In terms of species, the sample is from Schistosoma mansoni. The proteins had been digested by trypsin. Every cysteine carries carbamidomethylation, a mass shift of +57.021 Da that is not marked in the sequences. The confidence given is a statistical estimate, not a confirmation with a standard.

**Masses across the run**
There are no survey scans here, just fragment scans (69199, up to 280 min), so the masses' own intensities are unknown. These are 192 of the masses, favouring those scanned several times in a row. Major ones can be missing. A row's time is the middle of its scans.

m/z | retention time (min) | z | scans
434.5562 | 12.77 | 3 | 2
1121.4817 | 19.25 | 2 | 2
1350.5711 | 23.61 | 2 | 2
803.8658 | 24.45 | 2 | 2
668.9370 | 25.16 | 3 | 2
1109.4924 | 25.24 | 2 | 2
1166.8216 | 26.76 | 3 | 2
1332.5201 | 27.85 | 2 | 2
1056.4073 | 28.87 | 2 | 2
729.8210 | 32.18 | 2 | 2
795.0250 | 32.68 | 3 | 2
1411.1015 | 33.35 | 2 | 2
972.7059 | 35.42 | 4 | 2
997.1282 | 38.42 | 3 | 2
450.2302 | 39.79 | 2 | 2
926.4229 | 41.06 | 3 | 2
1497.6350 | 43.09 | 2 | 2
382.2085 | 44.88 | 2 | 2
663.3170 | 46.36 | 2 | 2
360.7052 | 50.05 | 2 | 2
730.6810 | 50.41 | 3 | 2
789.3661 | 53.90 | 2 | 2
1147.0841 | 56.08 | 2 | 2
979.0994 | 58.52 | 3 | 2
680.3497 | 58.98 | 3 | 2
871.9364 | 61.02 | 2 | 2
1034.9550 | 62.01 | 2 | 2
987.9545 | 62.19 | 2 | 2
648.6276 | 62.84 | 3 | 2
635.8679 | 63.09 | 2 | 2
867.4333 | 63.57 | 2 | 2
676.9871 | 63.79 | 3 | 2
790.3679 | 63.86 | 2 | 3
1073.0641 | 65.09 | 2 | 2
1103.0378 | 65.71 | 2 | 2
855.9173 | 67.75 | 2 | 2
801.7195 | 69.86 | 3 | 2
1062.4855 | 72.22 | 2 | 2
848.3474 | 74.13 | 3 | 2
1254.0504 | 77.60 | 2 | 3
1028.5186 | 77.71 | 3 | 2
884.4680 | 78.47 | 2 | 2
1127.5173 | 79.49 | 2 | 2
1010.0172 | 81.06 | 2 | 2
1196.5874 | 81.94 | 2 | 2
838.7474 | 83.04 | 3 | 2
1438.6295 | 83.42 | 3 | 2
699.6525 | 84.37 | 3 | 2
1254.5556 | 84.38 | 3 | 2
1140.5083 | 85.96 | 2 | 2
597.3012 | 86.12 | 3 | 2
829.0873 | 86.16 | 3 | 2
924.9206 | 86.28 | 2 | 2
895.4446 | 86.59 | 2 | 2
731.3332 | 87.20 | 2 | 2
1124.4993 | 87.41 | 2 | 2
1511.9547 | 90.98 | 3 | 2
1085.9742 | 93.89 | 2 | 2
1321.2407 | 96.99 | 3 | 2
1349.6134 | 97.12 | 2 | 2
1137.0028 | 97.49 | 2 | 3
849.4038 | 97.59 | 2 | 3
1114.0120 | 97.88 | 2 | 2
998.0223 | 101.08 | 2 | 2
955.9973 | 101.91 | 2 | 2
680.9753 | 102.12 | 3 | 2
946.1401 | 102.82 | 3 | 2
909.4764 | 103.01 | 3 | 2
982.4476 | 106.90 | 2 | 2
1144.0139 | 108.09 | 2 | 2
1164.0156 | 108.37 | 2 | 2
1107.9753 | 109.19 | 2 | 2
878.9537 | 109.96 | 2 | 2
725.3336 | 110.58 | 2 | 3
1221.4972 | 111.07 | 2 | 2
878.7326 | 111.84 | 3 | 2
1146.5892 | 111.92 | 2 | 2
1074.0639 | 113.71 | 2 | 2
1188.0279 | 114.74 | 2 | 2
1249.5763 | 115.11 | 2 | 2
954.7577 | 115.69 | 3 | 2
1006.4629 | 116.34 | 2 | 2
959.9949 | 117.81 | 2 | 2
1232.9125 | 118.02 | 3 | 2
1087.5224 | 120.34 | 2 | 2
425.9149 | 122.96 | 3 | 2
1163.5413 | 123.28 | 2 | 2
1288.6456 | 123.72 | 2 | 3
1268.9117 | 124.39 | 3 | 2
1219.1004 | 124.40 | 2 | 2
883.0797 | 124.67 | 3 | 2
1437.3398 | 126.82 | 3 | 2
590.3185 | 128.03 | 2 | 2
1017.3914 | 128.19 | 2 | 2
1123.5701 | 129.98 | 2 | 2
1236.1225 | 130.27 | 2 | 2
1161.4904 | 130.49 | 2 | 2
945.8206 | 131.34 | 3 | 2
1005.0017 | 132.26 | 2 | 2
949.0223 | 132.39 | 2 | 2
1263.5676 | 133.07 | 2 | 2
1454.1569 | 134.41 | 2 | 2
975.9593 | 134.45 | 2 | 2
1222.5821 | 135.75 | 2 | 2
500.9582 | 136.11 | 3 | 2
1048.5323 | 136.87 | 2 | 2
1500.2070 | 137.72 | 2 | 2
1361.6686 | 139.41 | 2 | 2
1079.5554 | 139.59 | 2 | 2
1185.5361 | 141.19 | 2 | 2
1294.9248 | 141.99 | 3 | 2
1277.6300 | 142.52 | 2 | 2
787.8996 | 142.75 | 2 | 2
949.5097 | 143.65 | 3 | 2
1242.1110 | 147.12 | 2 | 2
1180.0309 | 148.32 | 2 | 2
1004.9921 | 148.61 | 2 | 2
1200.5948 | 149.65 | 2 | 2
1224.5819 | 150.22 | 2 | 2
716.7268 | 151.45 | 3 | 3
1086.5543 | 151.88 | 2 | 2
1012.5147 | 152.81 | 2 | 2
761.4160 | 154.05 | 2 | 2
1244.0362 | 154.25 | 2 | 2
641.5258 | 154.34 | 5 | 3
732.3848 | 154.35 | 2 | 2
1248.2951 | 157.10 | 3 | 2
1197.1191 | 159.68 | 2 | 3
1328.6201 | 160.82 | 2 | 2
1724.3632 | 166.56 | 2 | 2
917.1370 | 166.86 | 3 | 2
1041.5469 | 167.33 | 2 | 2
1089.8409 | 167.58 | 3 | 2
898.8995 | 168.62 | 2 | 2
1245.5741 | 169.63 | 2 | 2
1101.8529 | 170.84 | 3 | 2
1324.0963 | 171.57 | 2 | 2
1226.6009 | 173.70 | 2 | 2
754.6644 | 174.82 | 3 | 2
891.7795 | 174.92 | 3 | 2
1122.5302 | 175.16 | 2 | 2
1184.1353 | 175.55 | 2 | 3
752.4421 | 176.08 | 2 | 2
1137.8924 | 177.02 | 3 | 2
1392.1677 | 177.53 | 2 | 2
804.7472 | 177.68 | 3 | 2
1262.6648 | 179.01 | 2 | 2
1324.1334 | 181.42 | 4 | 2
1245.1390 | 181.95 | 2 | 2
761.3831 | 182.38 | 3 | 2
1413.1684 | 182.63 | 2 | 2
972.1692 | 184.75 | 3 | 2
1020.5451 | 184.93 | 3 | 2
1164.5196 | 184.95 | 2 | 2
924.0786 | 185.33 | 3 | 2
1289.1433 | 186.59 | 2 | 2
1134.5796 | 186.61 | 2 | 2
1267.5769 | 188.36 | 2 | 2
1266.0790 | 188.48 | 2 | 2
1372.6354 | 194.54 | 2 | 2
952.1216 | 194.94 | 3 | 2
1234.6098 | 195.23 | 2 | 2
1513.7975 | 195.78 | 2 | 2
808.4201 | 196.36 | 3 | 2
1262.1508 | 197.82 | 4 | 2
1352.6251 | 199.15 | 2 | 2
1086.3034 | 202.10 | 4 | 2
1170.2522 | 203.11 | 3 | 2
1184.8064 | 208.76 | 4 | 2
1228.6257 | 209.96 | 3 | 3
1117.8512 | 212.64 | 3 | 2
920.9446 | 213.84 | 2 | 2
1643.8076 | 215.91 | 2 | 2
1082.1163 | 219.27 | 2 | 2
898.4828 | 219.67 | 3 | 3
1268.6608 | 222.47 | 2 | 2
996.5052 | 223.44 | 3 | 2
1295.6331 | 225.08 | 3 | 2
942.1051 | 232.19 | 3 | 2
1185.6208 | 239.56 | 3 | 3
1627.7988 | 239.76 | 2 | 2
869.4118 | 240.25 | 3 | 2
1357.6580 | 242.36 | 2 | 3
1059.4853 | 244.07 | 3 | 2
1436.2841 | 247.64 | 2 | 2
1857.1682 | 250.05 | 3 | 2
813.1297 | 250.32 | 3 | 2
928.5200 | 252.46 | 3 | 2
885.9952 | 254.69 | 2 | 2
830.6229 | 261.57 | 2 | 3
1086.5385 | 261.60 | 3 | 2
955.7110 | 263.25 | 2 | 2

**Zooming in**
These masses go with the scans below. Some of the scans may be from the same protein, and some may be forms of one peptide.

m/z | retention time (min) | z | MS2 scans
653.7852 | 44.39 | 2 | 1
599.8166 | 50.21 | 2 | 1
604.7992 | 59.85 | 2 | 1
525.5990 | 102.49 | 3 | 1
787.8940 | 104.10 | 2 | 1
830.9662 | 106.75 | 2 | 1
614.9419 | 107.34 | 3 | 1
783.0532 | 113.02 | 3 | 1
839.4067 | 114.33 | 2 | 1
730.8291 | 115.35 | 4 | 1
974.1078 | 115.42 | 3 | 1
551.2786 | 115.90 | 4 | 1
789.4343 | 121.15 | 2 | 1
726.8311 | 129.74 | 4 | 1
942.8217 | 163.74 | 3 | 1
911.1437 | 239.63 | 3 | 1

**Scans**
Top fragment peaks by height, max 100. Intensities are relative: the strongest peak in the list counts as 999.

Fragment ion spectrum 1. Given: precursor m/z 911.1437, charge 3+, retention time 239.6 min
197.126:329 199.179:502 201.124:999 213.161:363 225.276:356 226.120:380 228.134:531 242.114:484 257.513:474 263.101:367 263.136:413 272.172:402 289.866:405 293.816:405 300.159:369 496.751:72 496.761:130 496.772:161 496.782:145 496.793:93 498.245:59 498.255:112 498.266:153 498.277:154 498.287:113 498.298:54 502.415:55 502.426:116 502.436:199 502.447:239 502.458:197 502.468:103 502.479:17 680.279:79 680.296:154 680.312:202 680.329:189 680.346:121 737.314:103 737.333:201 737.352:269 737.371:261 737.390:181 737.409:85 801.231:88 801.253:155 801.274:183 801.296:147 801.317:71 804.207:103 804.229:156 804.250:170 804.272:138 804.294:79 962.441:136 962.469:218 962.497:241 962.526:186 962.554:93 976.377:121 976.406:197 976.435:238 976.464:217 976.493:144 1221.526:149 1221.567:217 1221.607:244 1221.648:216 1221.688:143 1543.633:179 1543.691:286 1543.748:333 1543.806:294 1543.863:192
Best match: no reliable match

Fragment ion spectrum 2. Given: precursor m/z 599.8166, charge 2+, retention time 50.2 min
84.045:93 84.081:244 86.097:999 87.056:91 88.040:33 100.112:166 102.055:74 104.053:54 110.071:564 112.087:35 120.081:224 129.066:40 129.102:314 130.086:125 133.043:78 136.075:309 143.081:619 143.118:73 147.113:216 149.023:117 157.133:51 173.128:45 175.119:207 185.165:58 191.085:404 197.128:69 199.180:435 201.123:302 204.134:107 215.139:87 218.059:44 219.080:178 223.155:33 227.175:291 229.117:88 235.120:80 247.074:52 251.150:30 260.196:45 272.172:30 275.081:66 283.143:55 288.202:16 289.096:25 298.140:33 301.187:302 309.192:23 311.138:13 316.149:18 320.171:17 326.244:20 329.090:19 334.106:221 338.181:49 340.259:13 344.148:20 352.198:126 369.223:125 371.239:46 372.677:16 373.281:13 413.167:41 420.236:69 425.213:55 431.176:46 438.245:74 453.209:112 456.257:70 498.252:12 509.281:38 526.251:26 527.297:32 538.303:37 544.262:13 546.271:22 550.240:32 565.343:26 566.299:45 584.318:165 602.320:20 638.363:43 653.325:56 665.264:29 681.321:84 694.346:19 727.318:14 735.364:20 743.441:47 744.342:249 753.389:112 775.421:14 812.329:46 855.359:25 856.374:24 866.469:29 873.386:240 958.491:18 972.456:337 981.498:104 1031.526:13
Best match: LIVECGASPPR, secure, 99%
Protein: Heterogeneous nuclear ribonucleoprotein l (Hnrnp l), putative (C4QB35)
Marked peaks:
* 84.045 = imm(E-H2O)
* 86.097 = imm(L/I)
* 102.055 = imm(E)
* 112.087 = imm(R-NH3)
* 133.043 = imm(C(cam))
* 175.119 = y1
* 199.180 = a2
* 227.175 = b2
* 272.172 = y2
* 289.096 = int CGA
* 326.244 = b3
* 352.198 = y3-NH3
* 369.223 = y3
* 372.677 = y7++
* 438.245 = y4-H2O
* 456.257 = y4
* 509.281 = y5-H2O
* 527.297 = y5
* 566.299 = y6-H2O
* 584.318 = y6
* 727.318 = y7-NH3
* 744.342 = y7
* 873.386 = y8
* 972.456 = y9

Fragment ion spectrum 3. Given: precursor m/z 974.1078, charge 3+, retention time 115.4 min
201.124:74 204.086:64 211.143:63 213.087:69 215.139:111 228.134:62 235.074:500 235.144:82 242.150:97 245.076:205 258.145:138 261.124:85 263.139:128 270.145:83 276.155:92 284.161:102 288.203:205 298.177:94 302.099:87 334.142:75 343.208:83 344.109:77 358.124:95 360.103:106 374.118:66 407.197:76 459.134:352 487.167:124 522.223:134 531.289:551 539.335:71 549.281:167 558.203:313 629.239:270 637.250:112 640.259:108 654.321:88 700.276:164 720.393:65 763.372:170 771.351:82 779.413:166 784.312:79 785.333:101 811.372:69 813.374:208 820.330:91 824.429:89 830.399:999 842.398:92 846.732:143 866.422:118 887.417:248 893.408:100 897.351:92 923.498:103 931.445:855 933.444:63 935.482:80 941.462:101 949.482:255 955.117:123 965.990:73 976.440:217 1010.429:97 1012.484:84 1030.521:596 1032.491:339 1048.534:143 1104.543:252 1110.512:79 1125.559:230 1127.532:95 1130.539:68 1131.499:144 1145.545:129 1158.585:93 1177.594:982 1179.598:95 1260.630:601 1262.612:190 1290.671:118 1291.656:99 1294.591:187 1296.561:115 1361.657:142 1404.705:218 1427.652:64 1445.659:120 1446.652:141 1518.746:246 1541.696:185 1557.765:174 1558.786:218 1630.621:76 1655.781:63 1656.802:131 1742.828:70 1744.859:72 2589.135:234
Best match: SM[+15.9949]VDDAVFCHSHNNLFVTPSDNELR, secure, 99%
Protein: Probable protein disulfide-isomerase ER-60 (P38658)
Marked peaks:
* 235.074 = b2
* 270.145 = b3-CH4SO
* 288.203 = y2
* 298.177 = int VTP
* 302.099 = int DDA
* 334.142 = b3
* 407.197 = y7-NH3++
* 531.289 = y4
* 813.374 = y7-NH3
* 830.399 = y7
* 931.445 = y8
* 1030.521 = y9
* 1177.594 = y10
* 1290.671 = y11
* 1404.705 = y12
* 1518.746 = y13
* 1630.621 = b14
* 1655.781 = y14
* 1742.828 = y15

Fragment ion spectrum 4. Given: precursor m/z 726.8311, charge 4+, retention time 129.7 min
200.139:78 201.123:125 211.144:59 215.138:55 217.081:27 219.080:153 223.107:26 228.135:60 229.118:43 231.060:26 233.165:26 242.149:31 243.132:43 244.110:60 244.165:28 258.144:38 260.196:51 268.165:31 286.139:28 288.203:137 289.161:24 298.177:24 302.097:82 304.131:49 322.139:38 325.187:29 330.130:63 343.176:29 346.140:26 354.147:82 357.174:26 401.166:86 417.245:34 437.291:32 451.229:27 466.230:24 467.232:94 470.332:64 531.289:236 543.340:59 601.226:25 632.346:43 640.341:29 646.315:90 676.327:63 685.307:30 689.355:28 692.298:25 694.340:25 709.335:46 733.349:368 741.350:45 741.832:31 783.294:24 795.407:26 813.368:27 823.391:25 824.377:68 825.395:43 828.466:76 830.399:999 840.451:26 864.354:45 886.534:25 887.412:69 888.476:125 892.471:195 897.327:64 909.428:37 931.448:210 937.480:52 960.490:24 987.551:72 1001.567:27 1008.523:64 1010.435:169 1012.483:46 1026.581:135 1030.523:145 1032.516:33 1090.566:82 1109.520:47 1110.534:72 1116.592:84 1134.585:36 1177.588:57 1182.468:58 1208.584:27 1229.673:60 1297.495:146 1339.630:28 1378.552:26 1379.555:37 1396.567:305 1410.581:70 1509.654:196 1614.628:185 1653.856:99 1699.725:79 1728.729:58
Relative to scan 3, this peptide measures about 16.01 Da lighter. Shared peaks include that scan's y2, y4, y7, y8, y9 and y10. Shifted by that mass: scan 3's b14 to 1614.628.
Best match: SMVDDAVFCHSHNNLFVTPSDNELR, probable, 90%
Protein: Probable protein disulfide-isomerase ER-60 (P38658)
Marked peaks:
* 219.080 = b2
* 286.139 = int DAV
* 288.203 = y2
* 298.177 = int VTP
* 302.097 = int DDA
* 330.130 = int VDD
* 357.174 = int NEL
* 401.166 = int VDDA
* 417.245 = y3
* 466.230 = y8++
* 531.289 = y4
* 601.226 = b6-H2O
* 646.315 = y5
* 694.340 = y12-NH3++
* 733.349 = y6
* 813.368 = y7-NH3
* 830.399 = y7
* 931.448 = y8
* 1030.523 = y9
* 1177.588 = y10
* 1614.628 = b14

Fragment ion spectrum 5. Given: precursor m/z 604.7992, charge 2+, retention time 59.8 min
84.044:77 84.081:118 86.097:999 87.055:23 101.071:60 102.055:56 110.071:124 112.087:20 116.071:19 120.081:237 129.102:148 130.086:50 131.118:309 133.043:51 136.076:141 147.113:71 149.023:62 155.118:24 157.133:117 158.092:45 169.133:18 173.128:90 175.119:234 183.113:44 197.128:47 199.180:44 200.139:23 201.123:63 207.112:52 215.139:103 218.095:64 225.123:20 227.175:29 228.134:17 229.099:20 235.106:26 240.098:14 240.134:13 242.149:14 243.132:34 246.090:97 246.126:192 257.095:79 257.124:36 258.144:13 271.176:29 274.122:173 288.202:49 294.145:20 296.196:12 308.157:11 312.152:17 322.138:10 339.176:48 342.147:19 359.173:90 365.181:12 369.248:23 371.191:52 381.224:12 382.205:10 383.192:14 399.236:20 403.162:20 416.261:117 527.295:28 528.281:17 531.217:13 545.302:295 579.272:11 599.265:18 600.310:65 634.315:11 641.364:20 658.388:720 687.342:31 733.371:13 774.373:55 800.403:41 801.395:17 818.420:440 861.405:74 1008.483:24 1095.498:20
Best match: LSFSSSPVNDR, secure, 99%
Protein: Heterogeneous nuclear ribonucleoprotein l (Hnrnp l), putative (C4QB35)
Marked peaks:
* 86.097 = imm(L/I)
* 87.055 = imm(N)
* 112.087 = imm(R-NH3)
* 120.081 = imm(F)
* 158.092 = y1-NH3
* 173.128 = a2
* 175.119 = y1
* 183.113 = b2-H2O
* 201.123 = b2
* 322.138 = int SFS
* 371.191 = int SSPV
* 600.310 = y5
* 687.342 = y6
* 774.373 = y7
* 861.405 = y8
* 1008.483 = y9
* 1095.498 = y10

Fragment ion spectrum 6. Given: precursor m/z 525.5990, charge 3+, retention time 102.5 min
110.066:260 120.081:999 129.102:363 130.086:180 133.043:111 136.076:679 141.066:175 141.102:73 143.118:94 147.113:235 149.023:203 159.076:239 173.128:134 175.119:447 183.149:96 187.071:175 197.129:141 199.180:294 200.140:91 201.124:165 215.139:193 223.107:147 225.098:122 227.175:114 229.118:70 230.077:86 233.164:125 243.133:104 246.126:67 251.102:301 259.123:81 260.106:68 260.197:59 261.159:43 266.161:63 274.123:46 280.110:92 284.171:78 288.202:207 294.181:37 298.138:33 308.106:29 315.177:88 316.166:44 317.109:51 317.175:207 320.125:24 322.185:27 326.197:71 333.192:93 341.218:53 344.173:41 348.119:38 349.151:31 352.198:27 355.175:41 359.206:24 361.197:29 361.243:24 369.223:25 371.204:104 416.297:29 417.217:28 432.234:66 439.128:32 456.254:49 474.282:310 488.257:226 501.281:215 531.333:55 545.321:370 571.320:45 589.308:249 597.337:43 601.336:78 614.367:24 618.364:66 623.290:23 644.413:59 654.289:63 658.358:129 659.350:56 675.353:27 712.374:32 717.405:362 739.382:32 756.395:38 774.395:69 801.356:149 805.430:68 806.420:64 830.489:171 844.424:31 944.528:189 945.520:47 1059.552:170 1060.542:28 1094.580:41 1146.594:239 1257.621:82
Best match: GELESN[+0.9840]NIKDWIR, uncertain, 55%; or GELESNN[+0.9840]IKDWIR, uncertain, 45%
Same sequence; the site is what is uncertain.
Protein: Probable protein disulfide-isomerase ER-60 (P38658)
Marked peaks (top candidate):
* 159.076 = a2
* 175.119 = y1
* 187.071 = b2
* 288.202 = y2
* 317.109 = int SN[+0.9840]N
* 359.206 = y5++
* 474.282 = y3
* 589.308 = y4
* 717.405 = y5
* 830.489 = y6
* 944.528 = y7
* 1059.552 = y8
* 1146.594 = y9
* 1257.621 = y10-H2O

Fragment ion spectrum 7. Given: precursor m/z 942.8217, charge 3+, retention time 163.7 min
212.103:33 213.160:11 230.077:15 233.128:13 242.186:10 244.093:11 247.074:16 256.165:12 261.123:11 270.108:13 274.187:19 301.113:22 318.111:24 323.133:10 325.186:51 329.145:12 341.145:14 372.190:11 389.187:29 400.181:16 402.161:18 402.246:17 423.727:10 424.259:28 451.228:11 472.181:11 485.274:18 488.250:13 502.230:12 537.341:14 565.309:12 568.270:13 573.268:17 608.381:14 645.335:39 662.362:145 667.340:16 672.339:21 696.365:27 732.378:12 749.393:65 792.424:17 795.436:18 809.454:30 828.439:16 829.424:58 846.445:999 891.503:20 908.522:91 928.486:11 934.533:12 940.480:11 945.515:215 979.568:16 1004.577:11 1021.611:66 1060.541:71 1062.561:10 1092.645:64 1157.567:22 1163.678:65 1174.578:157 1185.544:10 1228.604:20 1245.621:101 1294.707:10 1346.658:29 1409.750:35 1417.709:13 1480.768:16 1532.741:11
Best match: LKNEPNLVLAAMDATANDVPSPYQVR, secure, 99%
Protein: a variant or close relative of Probable protein disulfide-isomerase ER-60 (P38658)
Marked peaks:
* 212.103 = int PN
* 213.160 = int LV
* 230.077 = int ND
* 233.128 = int PY-CO
* 242.186 = b2
* 244.093 = int NE
* 247.074 = int MD
* 256.165 = int LAA
* 261.123 = int PY
* 274.187 = y2
* 301.113 = int AND
* 318.111 = int AMD
* 323.133 = int NEP-H2O
* 325.186 = int PNL
* 329.145 = int NDV
* 341.145 = int NEP
* 372.190 = int KNE
* 400.181 = int ANDV
* 402.161 = int TAND
* 402.246 = y3
* 423.727 = y7++
* 424.259 = int PNLV
* 485.274 = b4
* 488.250 = int PYQV
* 537.341 = int PNLVL
* 565.309 = y4
* 573.268 = int PSPYQ
* 608.381 = int PNLVLA
* 645.335 = y5-NH3
* 662.362 = y5
* 672.339 = int PSPYQV
* 696.365 = b6
* 749.393 = y6
* 792.424 = b7-NH3
* 809.454 = b7
* 828.439 = y7-H2O
* 829.424 = y7-NH3
* 846.445 = y7
* 891.503 = b8-NH3
* 908.522 = b8
* 928.486 = y8-NH3
* 945.515 = y8
* 1004.577 = b9-NH3
* 1021.611 = b9
* 1060.541 = y9
* 1092.645 = b10
* 1157.567 = y10-NH3
* 1163.678 = b11
* 1174.578 = y10
* 1228.604 = y11-NH3
* 1245.621 = y11
* 1294.707 = b12
* 1346.658 = y12
* 1409.750 = b13
* 1417.709 = y13
* 1480.768 = b14
* 1532.741 = y14

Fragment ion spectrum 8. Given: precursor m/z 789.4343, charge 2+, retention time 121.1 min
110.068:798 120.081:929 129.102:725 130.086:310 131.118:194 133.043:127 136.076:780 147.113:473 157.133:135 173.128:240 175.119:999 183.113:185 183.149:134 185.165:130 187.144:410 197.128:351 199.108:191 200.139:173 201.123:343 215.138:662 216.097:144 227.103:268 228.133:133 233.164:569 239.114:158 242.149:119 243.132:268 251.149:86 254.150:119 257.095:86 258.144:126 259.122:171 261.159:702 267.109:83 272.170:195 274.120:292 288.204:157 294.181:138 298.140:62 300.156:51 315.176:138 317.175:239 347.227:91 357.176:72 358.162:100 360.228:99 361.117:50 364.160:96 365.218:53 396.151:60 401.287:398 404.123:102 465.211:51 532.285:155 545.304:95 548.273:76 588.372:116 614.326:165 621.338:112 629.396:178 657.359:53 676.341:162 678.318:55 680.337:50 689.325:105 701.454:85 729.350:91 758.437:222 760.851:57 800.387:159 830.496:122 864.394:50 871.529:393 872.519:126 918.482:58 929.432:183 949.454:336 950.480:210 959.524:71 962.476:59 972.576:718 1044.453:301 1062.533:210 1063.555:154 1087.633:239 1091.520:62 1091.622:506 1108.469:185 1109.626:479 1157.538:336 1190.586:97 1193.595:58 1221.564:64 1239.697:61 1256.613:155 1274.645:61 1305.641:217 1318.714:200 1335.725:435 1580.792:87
Best match: ELPEHTLELDLIR, probable, 90%
Protein: Heterogeneous nuclear ribonucleoprotein l (Hnrnp l), putative (C4QB35)
Marked peaks:
* 175.119 = y1
* 215.138 = a2
* 243.132 = b2
* 288.204 = y2
* 358.162 = int ELD
* 364.160 = int PEH
* 401.287 = y3
* 465.211 = int PEHT
* 629.396 = y5
* 689.325 = b6-H2O
* 758.437 = y6
* 871.529 = y7
* 949.454 = b8
* 972.576 = y8
* 1062.533 = b9
* 1091.622 = y9-H2O
* 1109.626 = y9
* 1318.714 = y11-NH3
* 1335.725 = y11

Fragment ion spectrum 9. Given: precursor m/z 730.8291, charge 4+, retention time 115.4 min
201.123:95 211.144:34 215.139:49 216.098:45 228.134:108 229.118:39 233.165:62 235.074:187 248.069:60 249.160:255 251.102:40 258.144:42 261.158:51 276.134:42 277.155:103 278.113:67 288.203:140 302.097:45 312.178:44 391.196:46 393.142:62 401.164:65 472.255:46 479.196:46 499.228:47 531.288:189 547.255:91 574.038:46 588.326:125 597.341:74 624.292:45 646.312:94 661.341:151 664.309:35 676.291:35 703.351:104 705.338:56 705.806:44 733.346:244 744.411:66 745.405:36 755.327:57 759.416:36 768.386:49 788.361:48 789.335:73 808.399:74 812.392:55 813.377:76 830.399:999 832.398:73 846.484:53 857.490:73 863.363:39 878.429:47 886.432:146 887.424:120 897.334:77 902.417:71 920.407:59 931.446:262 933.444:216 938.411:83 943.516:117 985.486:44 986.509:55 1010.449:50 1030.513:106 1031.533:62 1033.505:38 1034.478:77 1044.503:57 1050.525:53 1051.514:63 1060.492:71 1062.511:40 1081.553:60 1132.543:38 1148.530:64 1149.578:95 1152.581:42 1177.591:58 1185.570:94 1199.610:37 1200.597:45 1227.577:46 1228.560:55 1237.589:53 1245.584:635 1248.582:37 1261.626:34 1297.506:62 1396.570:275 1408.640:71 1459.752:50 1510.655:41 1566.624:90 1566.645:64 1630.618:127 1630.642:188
Same neutral mass as scan 3, at another charge and at about the same time. Recurring here: that scan's b2, b14, y2, y4, y7, y8, y9 and y10.
Best match: SM[+15.9949]VDDAVFCHSHNNLFVTPSDNELR, probable, 90%
Protein: Probable protein disulfide-isomerase ER-60 (P38658)
Marked peaks:
* 235.074 = b2
* 288.203 = y2
* 302.097 = int DDA
* 401.164 = int VDDA
* 531.288 = y4
* 646.312 = y5
* 733.346 = y6
* 812.392 = y7-H2O
* 813.377 = y7-NH3
* 830.399 = y7
* 863.363 = b8-H2O
* 931.446 = y8
* 1030.513 = y9
* 1177.591 = y10
* 1566.645 = b14-CH4SO
* 1630.642 = b14

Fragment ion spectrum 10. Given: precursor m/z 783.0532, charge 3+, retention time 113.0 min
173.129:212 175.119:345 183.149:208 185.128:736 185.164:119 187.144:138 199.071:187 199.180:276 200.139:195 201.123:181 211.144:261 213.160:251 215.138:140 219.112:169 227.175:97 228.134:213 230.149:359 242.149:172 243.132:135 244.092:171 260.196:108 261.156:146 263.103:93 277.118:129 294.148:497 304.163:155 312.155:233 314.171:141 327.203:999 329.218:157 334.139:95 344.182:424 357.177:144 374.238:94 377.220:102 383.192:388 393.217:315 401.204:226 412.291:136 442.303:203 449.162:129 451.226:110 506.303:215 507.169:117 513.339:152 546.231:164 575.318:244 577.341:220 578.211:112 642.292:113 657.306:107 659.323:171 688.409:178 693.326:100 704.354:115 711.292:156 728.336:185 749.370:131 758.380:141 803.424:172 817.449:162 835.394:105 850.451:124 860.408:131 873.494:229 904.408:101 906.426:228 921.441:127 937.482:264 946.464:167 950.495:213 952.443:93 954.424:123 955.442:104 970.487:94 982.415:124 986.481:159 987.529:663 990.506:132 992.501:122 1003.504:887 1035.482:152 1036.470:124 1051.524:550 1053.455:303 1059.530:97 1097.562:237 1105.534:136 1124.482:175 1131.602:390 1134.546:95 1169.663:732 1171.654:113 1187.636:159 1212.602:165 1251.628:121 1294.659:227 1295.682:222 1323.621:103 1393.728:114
Best match: TKFEDDFAVYKGELESNNIK, secure, 99%
Protein: Probable protein disulfide-isomerase ER-60 (P38658)
Marked peaks:
* 230.149 = b2
* 260.196 = y2
* 374.238 = y3
* 377.220 = b3
* 575.318 = y5
* 704.354 = y6
* 749.370 = y19+++
* 921.441 = y16++
* 954.424 = b8
* 986.481 = y9-NH3
* 1003.504 = y9
* 1035.482 = b9-H2O
* 1036.470 = b9-NH3
* 1131.602 = y10
* 1294.659 = y11
* 1393.728 = y12
Probable second peptide in the scan: ALESINSCLALVM[+15.9949]K [z=2] - b2 185.128, y2 294.148, b3 314.171, y3 393.217, b4 401.204, y7 850.451, y8 937.482, y9 1051.524

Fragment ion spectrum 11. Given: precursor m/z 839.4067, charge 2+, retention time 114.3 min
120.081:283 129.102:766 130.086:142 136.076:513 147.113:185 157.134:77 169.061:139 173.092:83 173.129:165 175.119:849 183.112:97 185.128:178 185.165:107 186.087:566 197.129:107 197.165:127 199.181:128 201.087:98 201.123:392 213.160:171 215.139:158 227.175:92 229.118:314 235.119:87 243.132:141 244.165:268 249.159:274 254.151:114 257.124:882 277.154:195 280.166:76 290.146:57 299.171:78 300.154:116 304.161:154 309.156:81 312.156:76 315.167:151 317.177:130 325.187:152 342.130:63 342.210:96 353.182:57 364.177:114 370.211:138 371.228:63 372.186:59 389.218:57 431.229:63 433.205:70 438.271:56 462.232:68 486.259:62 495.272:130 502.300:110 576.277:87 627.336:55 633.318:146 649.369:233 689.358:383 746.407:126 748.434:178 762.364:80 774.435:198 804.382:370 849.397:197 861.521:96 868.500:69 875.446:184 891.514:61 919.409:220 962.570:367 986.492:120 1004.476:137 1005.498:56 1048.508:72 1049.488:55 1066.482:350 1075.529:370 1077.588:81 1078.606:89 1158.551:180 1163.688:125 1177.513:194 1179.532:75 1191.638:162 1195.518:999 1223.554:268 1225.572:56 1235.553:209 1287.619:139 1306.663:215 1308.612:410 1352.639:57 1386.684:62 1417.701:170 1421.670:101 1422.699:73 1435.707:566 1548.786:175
Best match: GQALIEFDDINSAER, secure, 99%
Protein: Heterogeneous nuclear ribonucleoprotein l (Hnrnp l), putative (C4QB35)
Marked peaks:
* 120.081 = imm(F)
* 169.061 = b2-NH3
* 175.119 = y1
* 186.087 = b2
* 257.124 = b3
* 304.161 = y2
* 315.167 = int INS
* 353.182 = b4-NH3
* 370.211 = b4
* 462.232 = y4
* 576.277 = y5
* 689.358 = y6
* 804.382 = y7
* 919.409 = y8
* 1066.482 = y9
* 1177.513 = y10-H2O
* 1195.518 = y10
* 1308.612 = y11
* 1421.670 = y12

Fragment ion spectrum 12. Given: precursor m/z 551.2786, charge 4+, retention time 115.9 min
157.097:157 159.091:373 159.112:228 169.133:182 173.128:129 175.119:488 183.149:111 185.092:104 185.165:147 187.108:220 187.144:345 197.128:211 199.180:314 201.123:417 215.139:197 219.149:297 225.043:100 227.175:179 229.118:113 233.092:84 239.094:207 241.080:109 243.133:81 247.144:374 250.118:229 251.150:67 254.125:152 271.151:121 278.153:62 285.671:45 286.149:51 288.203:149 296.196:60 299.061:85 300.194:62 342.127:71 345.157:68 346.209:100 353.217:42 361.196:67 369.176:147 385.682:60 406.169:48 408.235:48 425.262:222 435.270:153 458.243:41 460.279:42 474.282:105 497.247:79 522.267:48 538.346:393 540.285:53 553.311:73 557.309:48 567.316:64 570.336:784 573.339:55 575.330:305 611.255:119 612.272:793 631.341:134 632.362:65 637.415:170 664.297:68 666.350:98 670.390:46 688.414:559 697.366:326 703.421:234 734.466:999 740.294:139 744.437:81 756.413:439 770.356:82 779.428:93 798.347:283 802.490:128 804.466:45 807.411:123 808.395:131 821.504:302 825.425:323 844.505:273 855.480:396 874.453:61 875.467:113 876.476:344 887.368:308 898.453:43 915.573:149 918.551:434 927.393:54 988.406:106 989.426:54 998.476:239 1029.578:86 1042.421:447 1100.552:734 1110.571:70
Best match: NRPEDWEDLEPSPVIHIR, secure, 99%
Protein: Heterogeneous nuclear ribonucleoprotein l (Hnrnp l), putative (C4QB35)
Marked peaks:
* 159.091 = imm(W)
* 175.119 = y1
* 254.125 = b2-NH3
* 271.151 = b2
* 288.203 = y2
* 342.127 = int PED
* 408.235 = y3-NH3
* 425.262 = y3
* 497.247 = b4
* 538.346 = y4
* 612.272 = b5
* 637.415 = y5
* 734.466 = y6
* 770.356 = a6
* 798.347 = b6
* 804.466 = y7-NH3
* 821.504 = y7
* 918.551 = y8
* 927.393 = b7
* 1029.578 = y9-H2O
* 1042.421 = b8

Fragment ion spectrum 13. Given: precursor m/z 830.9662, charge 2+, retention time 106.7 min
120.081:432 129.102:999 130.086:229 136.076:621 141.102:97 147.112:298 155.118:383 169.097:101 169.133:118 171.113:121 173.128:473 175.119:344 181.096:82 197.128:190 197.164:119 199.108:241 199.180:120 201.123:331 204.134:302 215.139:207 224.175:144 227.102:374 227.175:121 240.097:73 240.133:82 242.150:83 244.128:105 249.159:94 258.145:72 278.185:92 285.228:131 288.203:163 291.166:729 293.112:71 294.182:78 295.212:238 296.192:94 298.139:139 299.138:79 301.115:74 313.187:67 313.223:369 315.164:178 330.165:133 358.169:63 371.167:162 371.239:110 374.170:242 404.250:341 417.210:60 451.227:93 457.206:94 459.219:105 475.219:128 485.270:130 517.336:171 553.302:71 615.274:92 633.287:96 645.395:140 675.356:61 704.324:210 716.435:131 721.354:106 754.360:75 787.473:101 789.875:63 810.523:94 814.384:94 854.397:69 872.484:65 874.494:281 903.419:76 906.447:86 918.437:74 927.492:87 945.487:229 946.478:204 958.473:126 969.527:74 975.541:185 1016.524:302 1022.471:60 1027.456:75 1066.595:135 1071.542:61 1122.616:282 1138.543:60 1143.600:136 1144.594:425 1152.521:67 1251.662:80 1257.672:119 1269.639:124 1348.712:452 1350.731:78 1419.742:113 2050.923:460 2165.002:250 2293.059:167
Best match: KLAPEFTSAAQIISGK, secure, 99%
Protein: Probable protein disulfide-isomerase ER-60 (P38658)
Marked peaks:
* 120.081 = imm(F)
* 129.102 = y1-H2O
* 130.086 = y1-NH3
* 147.112 = y1
* 204.134 = y2
* 224.175 = b2-H2O
* 240.133 = int ISG-H2O
* 258.145 = int ISG
* 285.228 = a3
* 291.166 = y3
* 295.212 = b3-H2O
* 296.192 = b3-NH3
* 298.139 = int APE
* 313.187 = int AQI
* 313.223 = b3
* 358.169 = int SAAQ
* 374.170 = int PEF
* 404.250 = y4
* 475.219 = int PEFT
* 517.336 = y5
* 553.302 = y11-NH3++
* 633.287 = int PEFTSA
* 645.395 = y6
* 716.435 = y7
* 787.473 = y8
* 874.494 = y9
* 927.492 = b9-H2O
* 945.487 = b9
* 975.541 = y10
* 1016.524 = b10
* 1122.616 = y11
* 1144.594 = b11
* 1251.662 = y12
* 1257.672 = b12
* 1348.712 = y13
* 1419.742 = y14

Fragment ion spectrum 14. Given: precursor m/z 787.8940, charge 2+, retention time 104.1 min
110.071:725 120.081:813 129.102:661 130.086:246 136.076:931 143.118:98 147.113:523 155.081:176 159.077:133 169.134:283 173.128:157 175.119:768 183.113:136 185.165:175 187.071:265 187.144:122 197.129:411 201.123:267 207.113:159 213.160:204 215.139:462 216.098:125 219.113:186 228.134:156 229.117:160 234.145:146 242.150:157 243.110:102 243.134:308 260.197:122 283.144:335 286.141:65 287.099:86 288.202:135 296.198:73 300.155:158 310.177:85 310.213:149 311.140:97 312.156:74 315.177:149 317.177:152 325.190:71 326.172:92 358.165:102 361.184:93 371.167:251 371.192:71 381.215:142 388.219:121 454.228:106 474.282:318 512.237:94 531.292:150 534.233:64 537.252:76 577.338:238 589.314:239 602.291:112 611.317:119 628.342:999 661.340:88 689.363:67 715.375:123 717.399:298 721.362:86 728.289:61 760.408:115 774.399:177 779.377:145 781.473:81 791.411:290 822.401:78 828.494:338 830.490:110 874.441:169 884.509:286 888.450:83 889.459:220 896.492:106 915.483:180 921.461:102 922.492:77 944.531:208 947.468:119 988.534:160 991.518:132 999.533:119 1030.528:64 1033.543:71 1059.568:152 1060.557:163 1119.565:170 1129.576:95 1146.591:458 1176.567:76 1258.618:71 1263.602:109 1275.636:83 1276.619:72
Best match: GELESN[+0.9840]NIKDWIR, probable, 95%
Protein: Probable protein disulfide-isomerase ER-60 (P38658)
Marked peaks:
* 159.077 = a2
* 175.119 = y1
* 187.071 = b2
* 288.202 = y2
* 300.155 = b3
* 474.282 = y3
* 589.314 = y4
* 717.399 = y5
* 779.377 = precursor-NH3++
* 830.490 = y6
* 944.531 = y7
* 1059.568 = y8
* 1146.591 = y9
* 1258.618 = y10-NH3
* 1275.636 = y10

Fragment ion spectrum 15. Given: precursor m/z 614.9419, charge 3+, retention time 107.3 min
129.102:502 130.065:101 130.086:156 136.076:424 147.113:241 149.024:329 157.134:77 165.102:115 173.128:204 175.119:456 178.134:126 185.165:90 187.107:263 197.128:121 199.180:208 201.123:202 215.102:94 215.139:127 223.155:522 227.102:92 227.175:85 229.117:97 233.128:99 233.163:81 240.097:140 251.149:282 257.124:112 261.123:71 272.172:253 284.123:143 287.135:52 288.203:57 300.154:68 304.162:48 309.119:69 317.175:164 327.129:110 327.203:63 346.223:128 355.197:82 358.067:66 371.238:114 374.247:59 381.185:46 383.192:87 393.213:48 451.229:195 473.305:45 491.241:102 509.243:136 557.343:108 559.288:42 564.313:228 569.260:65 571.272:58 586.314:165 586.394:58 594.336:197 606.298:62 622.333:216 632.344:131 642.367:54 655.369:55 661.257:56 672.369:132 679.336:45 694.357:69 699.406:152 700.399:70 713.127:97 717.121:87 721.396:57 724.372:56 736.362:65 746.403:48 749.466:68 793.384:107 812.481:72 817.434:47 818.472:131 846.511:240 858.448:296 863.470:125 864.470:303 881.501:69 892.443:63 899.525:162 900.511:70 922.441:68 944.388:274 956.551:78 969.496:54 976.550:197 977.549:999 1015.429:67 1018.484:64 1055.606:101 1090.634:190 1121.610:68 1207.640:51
Best match: DVMVVFHAPWCGHCK, probable, 90%
Protein: a variant or close relative of Probable protein disulfide-isomerase ER-60 (P38658)
Marked peaks:
* 129.102 = y1-H2O
* 130.086 = y1-NH3
* 147.113 = y1
* 187.107 = a2
* 215.102 = b2
* 661.257 = y5
* 944.388 = y7
* 1015.429 = y8

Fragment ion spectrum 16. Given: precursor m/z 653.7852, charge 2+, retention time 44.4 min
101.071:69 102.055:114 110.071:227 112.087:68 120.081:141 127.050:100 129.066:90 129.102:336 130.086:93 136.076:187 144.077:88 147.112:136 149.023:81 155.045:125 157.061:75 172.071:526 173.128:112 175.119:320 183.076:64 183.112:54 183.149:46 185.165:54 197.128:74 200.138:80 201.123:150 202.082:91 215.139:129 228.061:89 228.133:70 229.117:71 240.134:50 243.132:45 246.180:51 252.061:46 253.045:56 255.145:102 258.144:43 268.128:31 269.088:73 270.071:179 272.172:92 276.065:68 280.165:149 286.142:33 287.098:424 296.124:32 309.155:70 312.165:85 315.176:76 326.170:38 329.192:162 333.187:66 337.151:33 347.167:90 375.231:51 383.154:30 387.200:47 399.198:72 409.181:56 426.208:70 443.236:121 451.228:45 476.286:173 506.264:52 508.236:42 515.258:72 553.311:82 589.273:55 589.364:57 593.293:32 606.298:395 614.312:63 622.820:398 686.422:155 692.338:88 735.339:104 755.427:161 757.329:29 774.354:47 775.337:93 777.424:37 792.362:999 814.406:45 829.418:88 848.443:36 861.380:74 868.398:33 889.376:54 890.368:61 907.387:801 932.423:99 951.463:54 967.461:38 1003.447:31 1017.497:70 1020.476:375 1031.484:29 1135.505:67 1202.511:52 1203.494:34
Best match: NGDLDGEYNGPR, secure, 99%
Protein: Probable protein disulfide-isomerase ER-60 (P38658)
Marked peaks:
* 102.055 = imm(E)
* 112.087 = imm(R-NH3)
* 136.076 = imm(Y)
* 144.077 = a2
* 155.045 = b2-NH3
* 172.071 = b2
* 175.119 = y1
* 201.123 = int DL-CO
* 229.117 = int DL
* 255.145 = y2-NH3
* 269.088 = b3-H2O
* 270.071 = b3-NH3
* 272.172 = y2
* 287.098 = b3
* 312.165 = y3-NH3
* 329.192 = y3
* 383.154 = b4-NH3
* 426.208 = y4-NH3
* 443.236 = y4
* 589.273 = y5-NH3
* 606.298 = y5
* 735.339 = y6
* 774.354 = y7-H2O
* 775.337 = y7-NH3
* 792.362 = y7
* 889.376 = y8-H2O
* 890.368 = y8-NH3
* 907.387 = y8
* 1003.447 = y9-NH3
* 1020.476 = y9
* 1135.505 = y10

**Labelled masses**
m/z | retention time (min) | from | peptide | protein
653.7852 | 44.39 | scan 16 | NGDLDGEYNGPR | Probable protein disulfide-isomerase ER-60 (P38658)
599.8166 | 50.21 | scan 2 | LIVECGASPPR | Heterogeneous nuclear ribonucleoprotein l (Hnrnp l), putative (C4QB35)
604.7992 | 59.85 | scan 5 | LSFSSSPVNDR | Heterogeneous nuclear ribonucleoprotein l (Hnrnp l), putative (C4QB35)
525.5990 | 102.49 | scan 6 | GELESN[+0.9840]NIKDWIR (site uncertain) | Probable protein disulfide-isomerase ER-60 (P38658)
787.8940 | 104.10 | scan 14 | GELESN[+0.9840]NIKDWIR | Probable protein disulfide-isomerase ER-60 (P38658)
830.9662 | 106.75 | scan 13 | KLAPEFTSAAQIISGK | Probable protein disulfide-isomerase ER-60 (P38658)
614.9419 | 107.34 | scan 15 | DVMVVFHAPWCGHCK | a variant or close relative of Probable protein disulfide-isomerase ER-60 (P38658)
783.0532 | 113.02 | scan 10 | TKFEDDFAVYKGELESNNIK | Probable protein disulfide-isomerase ER-60 (P38658)
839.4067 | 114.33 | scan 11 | GQALIEFDDINSAER | Heterogeneous nuclear ribonucleoprotein l (Hnrnp l), putative (C4QB35)
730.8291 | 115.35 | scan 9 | SM[+15.9949]VDDAVFCHSHNNLFVTPSDNELR | Probable protein disulfide-isomerase ER-60 (P38658)
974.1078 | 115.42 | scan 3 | SM[+15.9949]VDDAVFCHSHNNLFVTPSDNELR | Probable protein disulfide-isomerase ER-60 (P38658)
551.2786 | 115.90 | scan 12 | NRPEDWEDLEPSPVIHIR | Heterogeneous nuclear ribonucleoprotein l (Hnrnp l), putative (C4QB35)
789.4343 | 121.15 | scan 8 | ELPEHTLELDLIR | Heterogeneous nuclear ribonucleoprotein l (Hnrnp l), putative (C4QB35)
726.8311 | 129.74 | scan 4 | SMVDDAVFCHSHNNLFVTPSDNELR | Probable protein disulfide-isomerase ER-60 (P38658)
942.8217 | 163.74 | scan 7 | LKNEPNLVLAAMDATANDVPSPYQVR | a variant or close relative of Probable protein disulfide-isomerase ER-60 (P38658)
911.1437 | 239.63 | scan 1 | not assigned | -

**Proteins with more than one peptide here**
- Scans 2, 5, 8, 11 and 12: 5 peptides of Heterogeneous nuclear ribonucleoprotein l (Hnrnp l), putative (C4QB35). These scans cover residues 16-46, 64-78, 448-458 and 508-518 of its 544 residues.
- Scans 3, 4, 6, 7, 9, 10, 13, 14, 15 and 16: 7 peptides of Probable protein disulfide-isomerase ER-60 (P38658) or of its close relatives.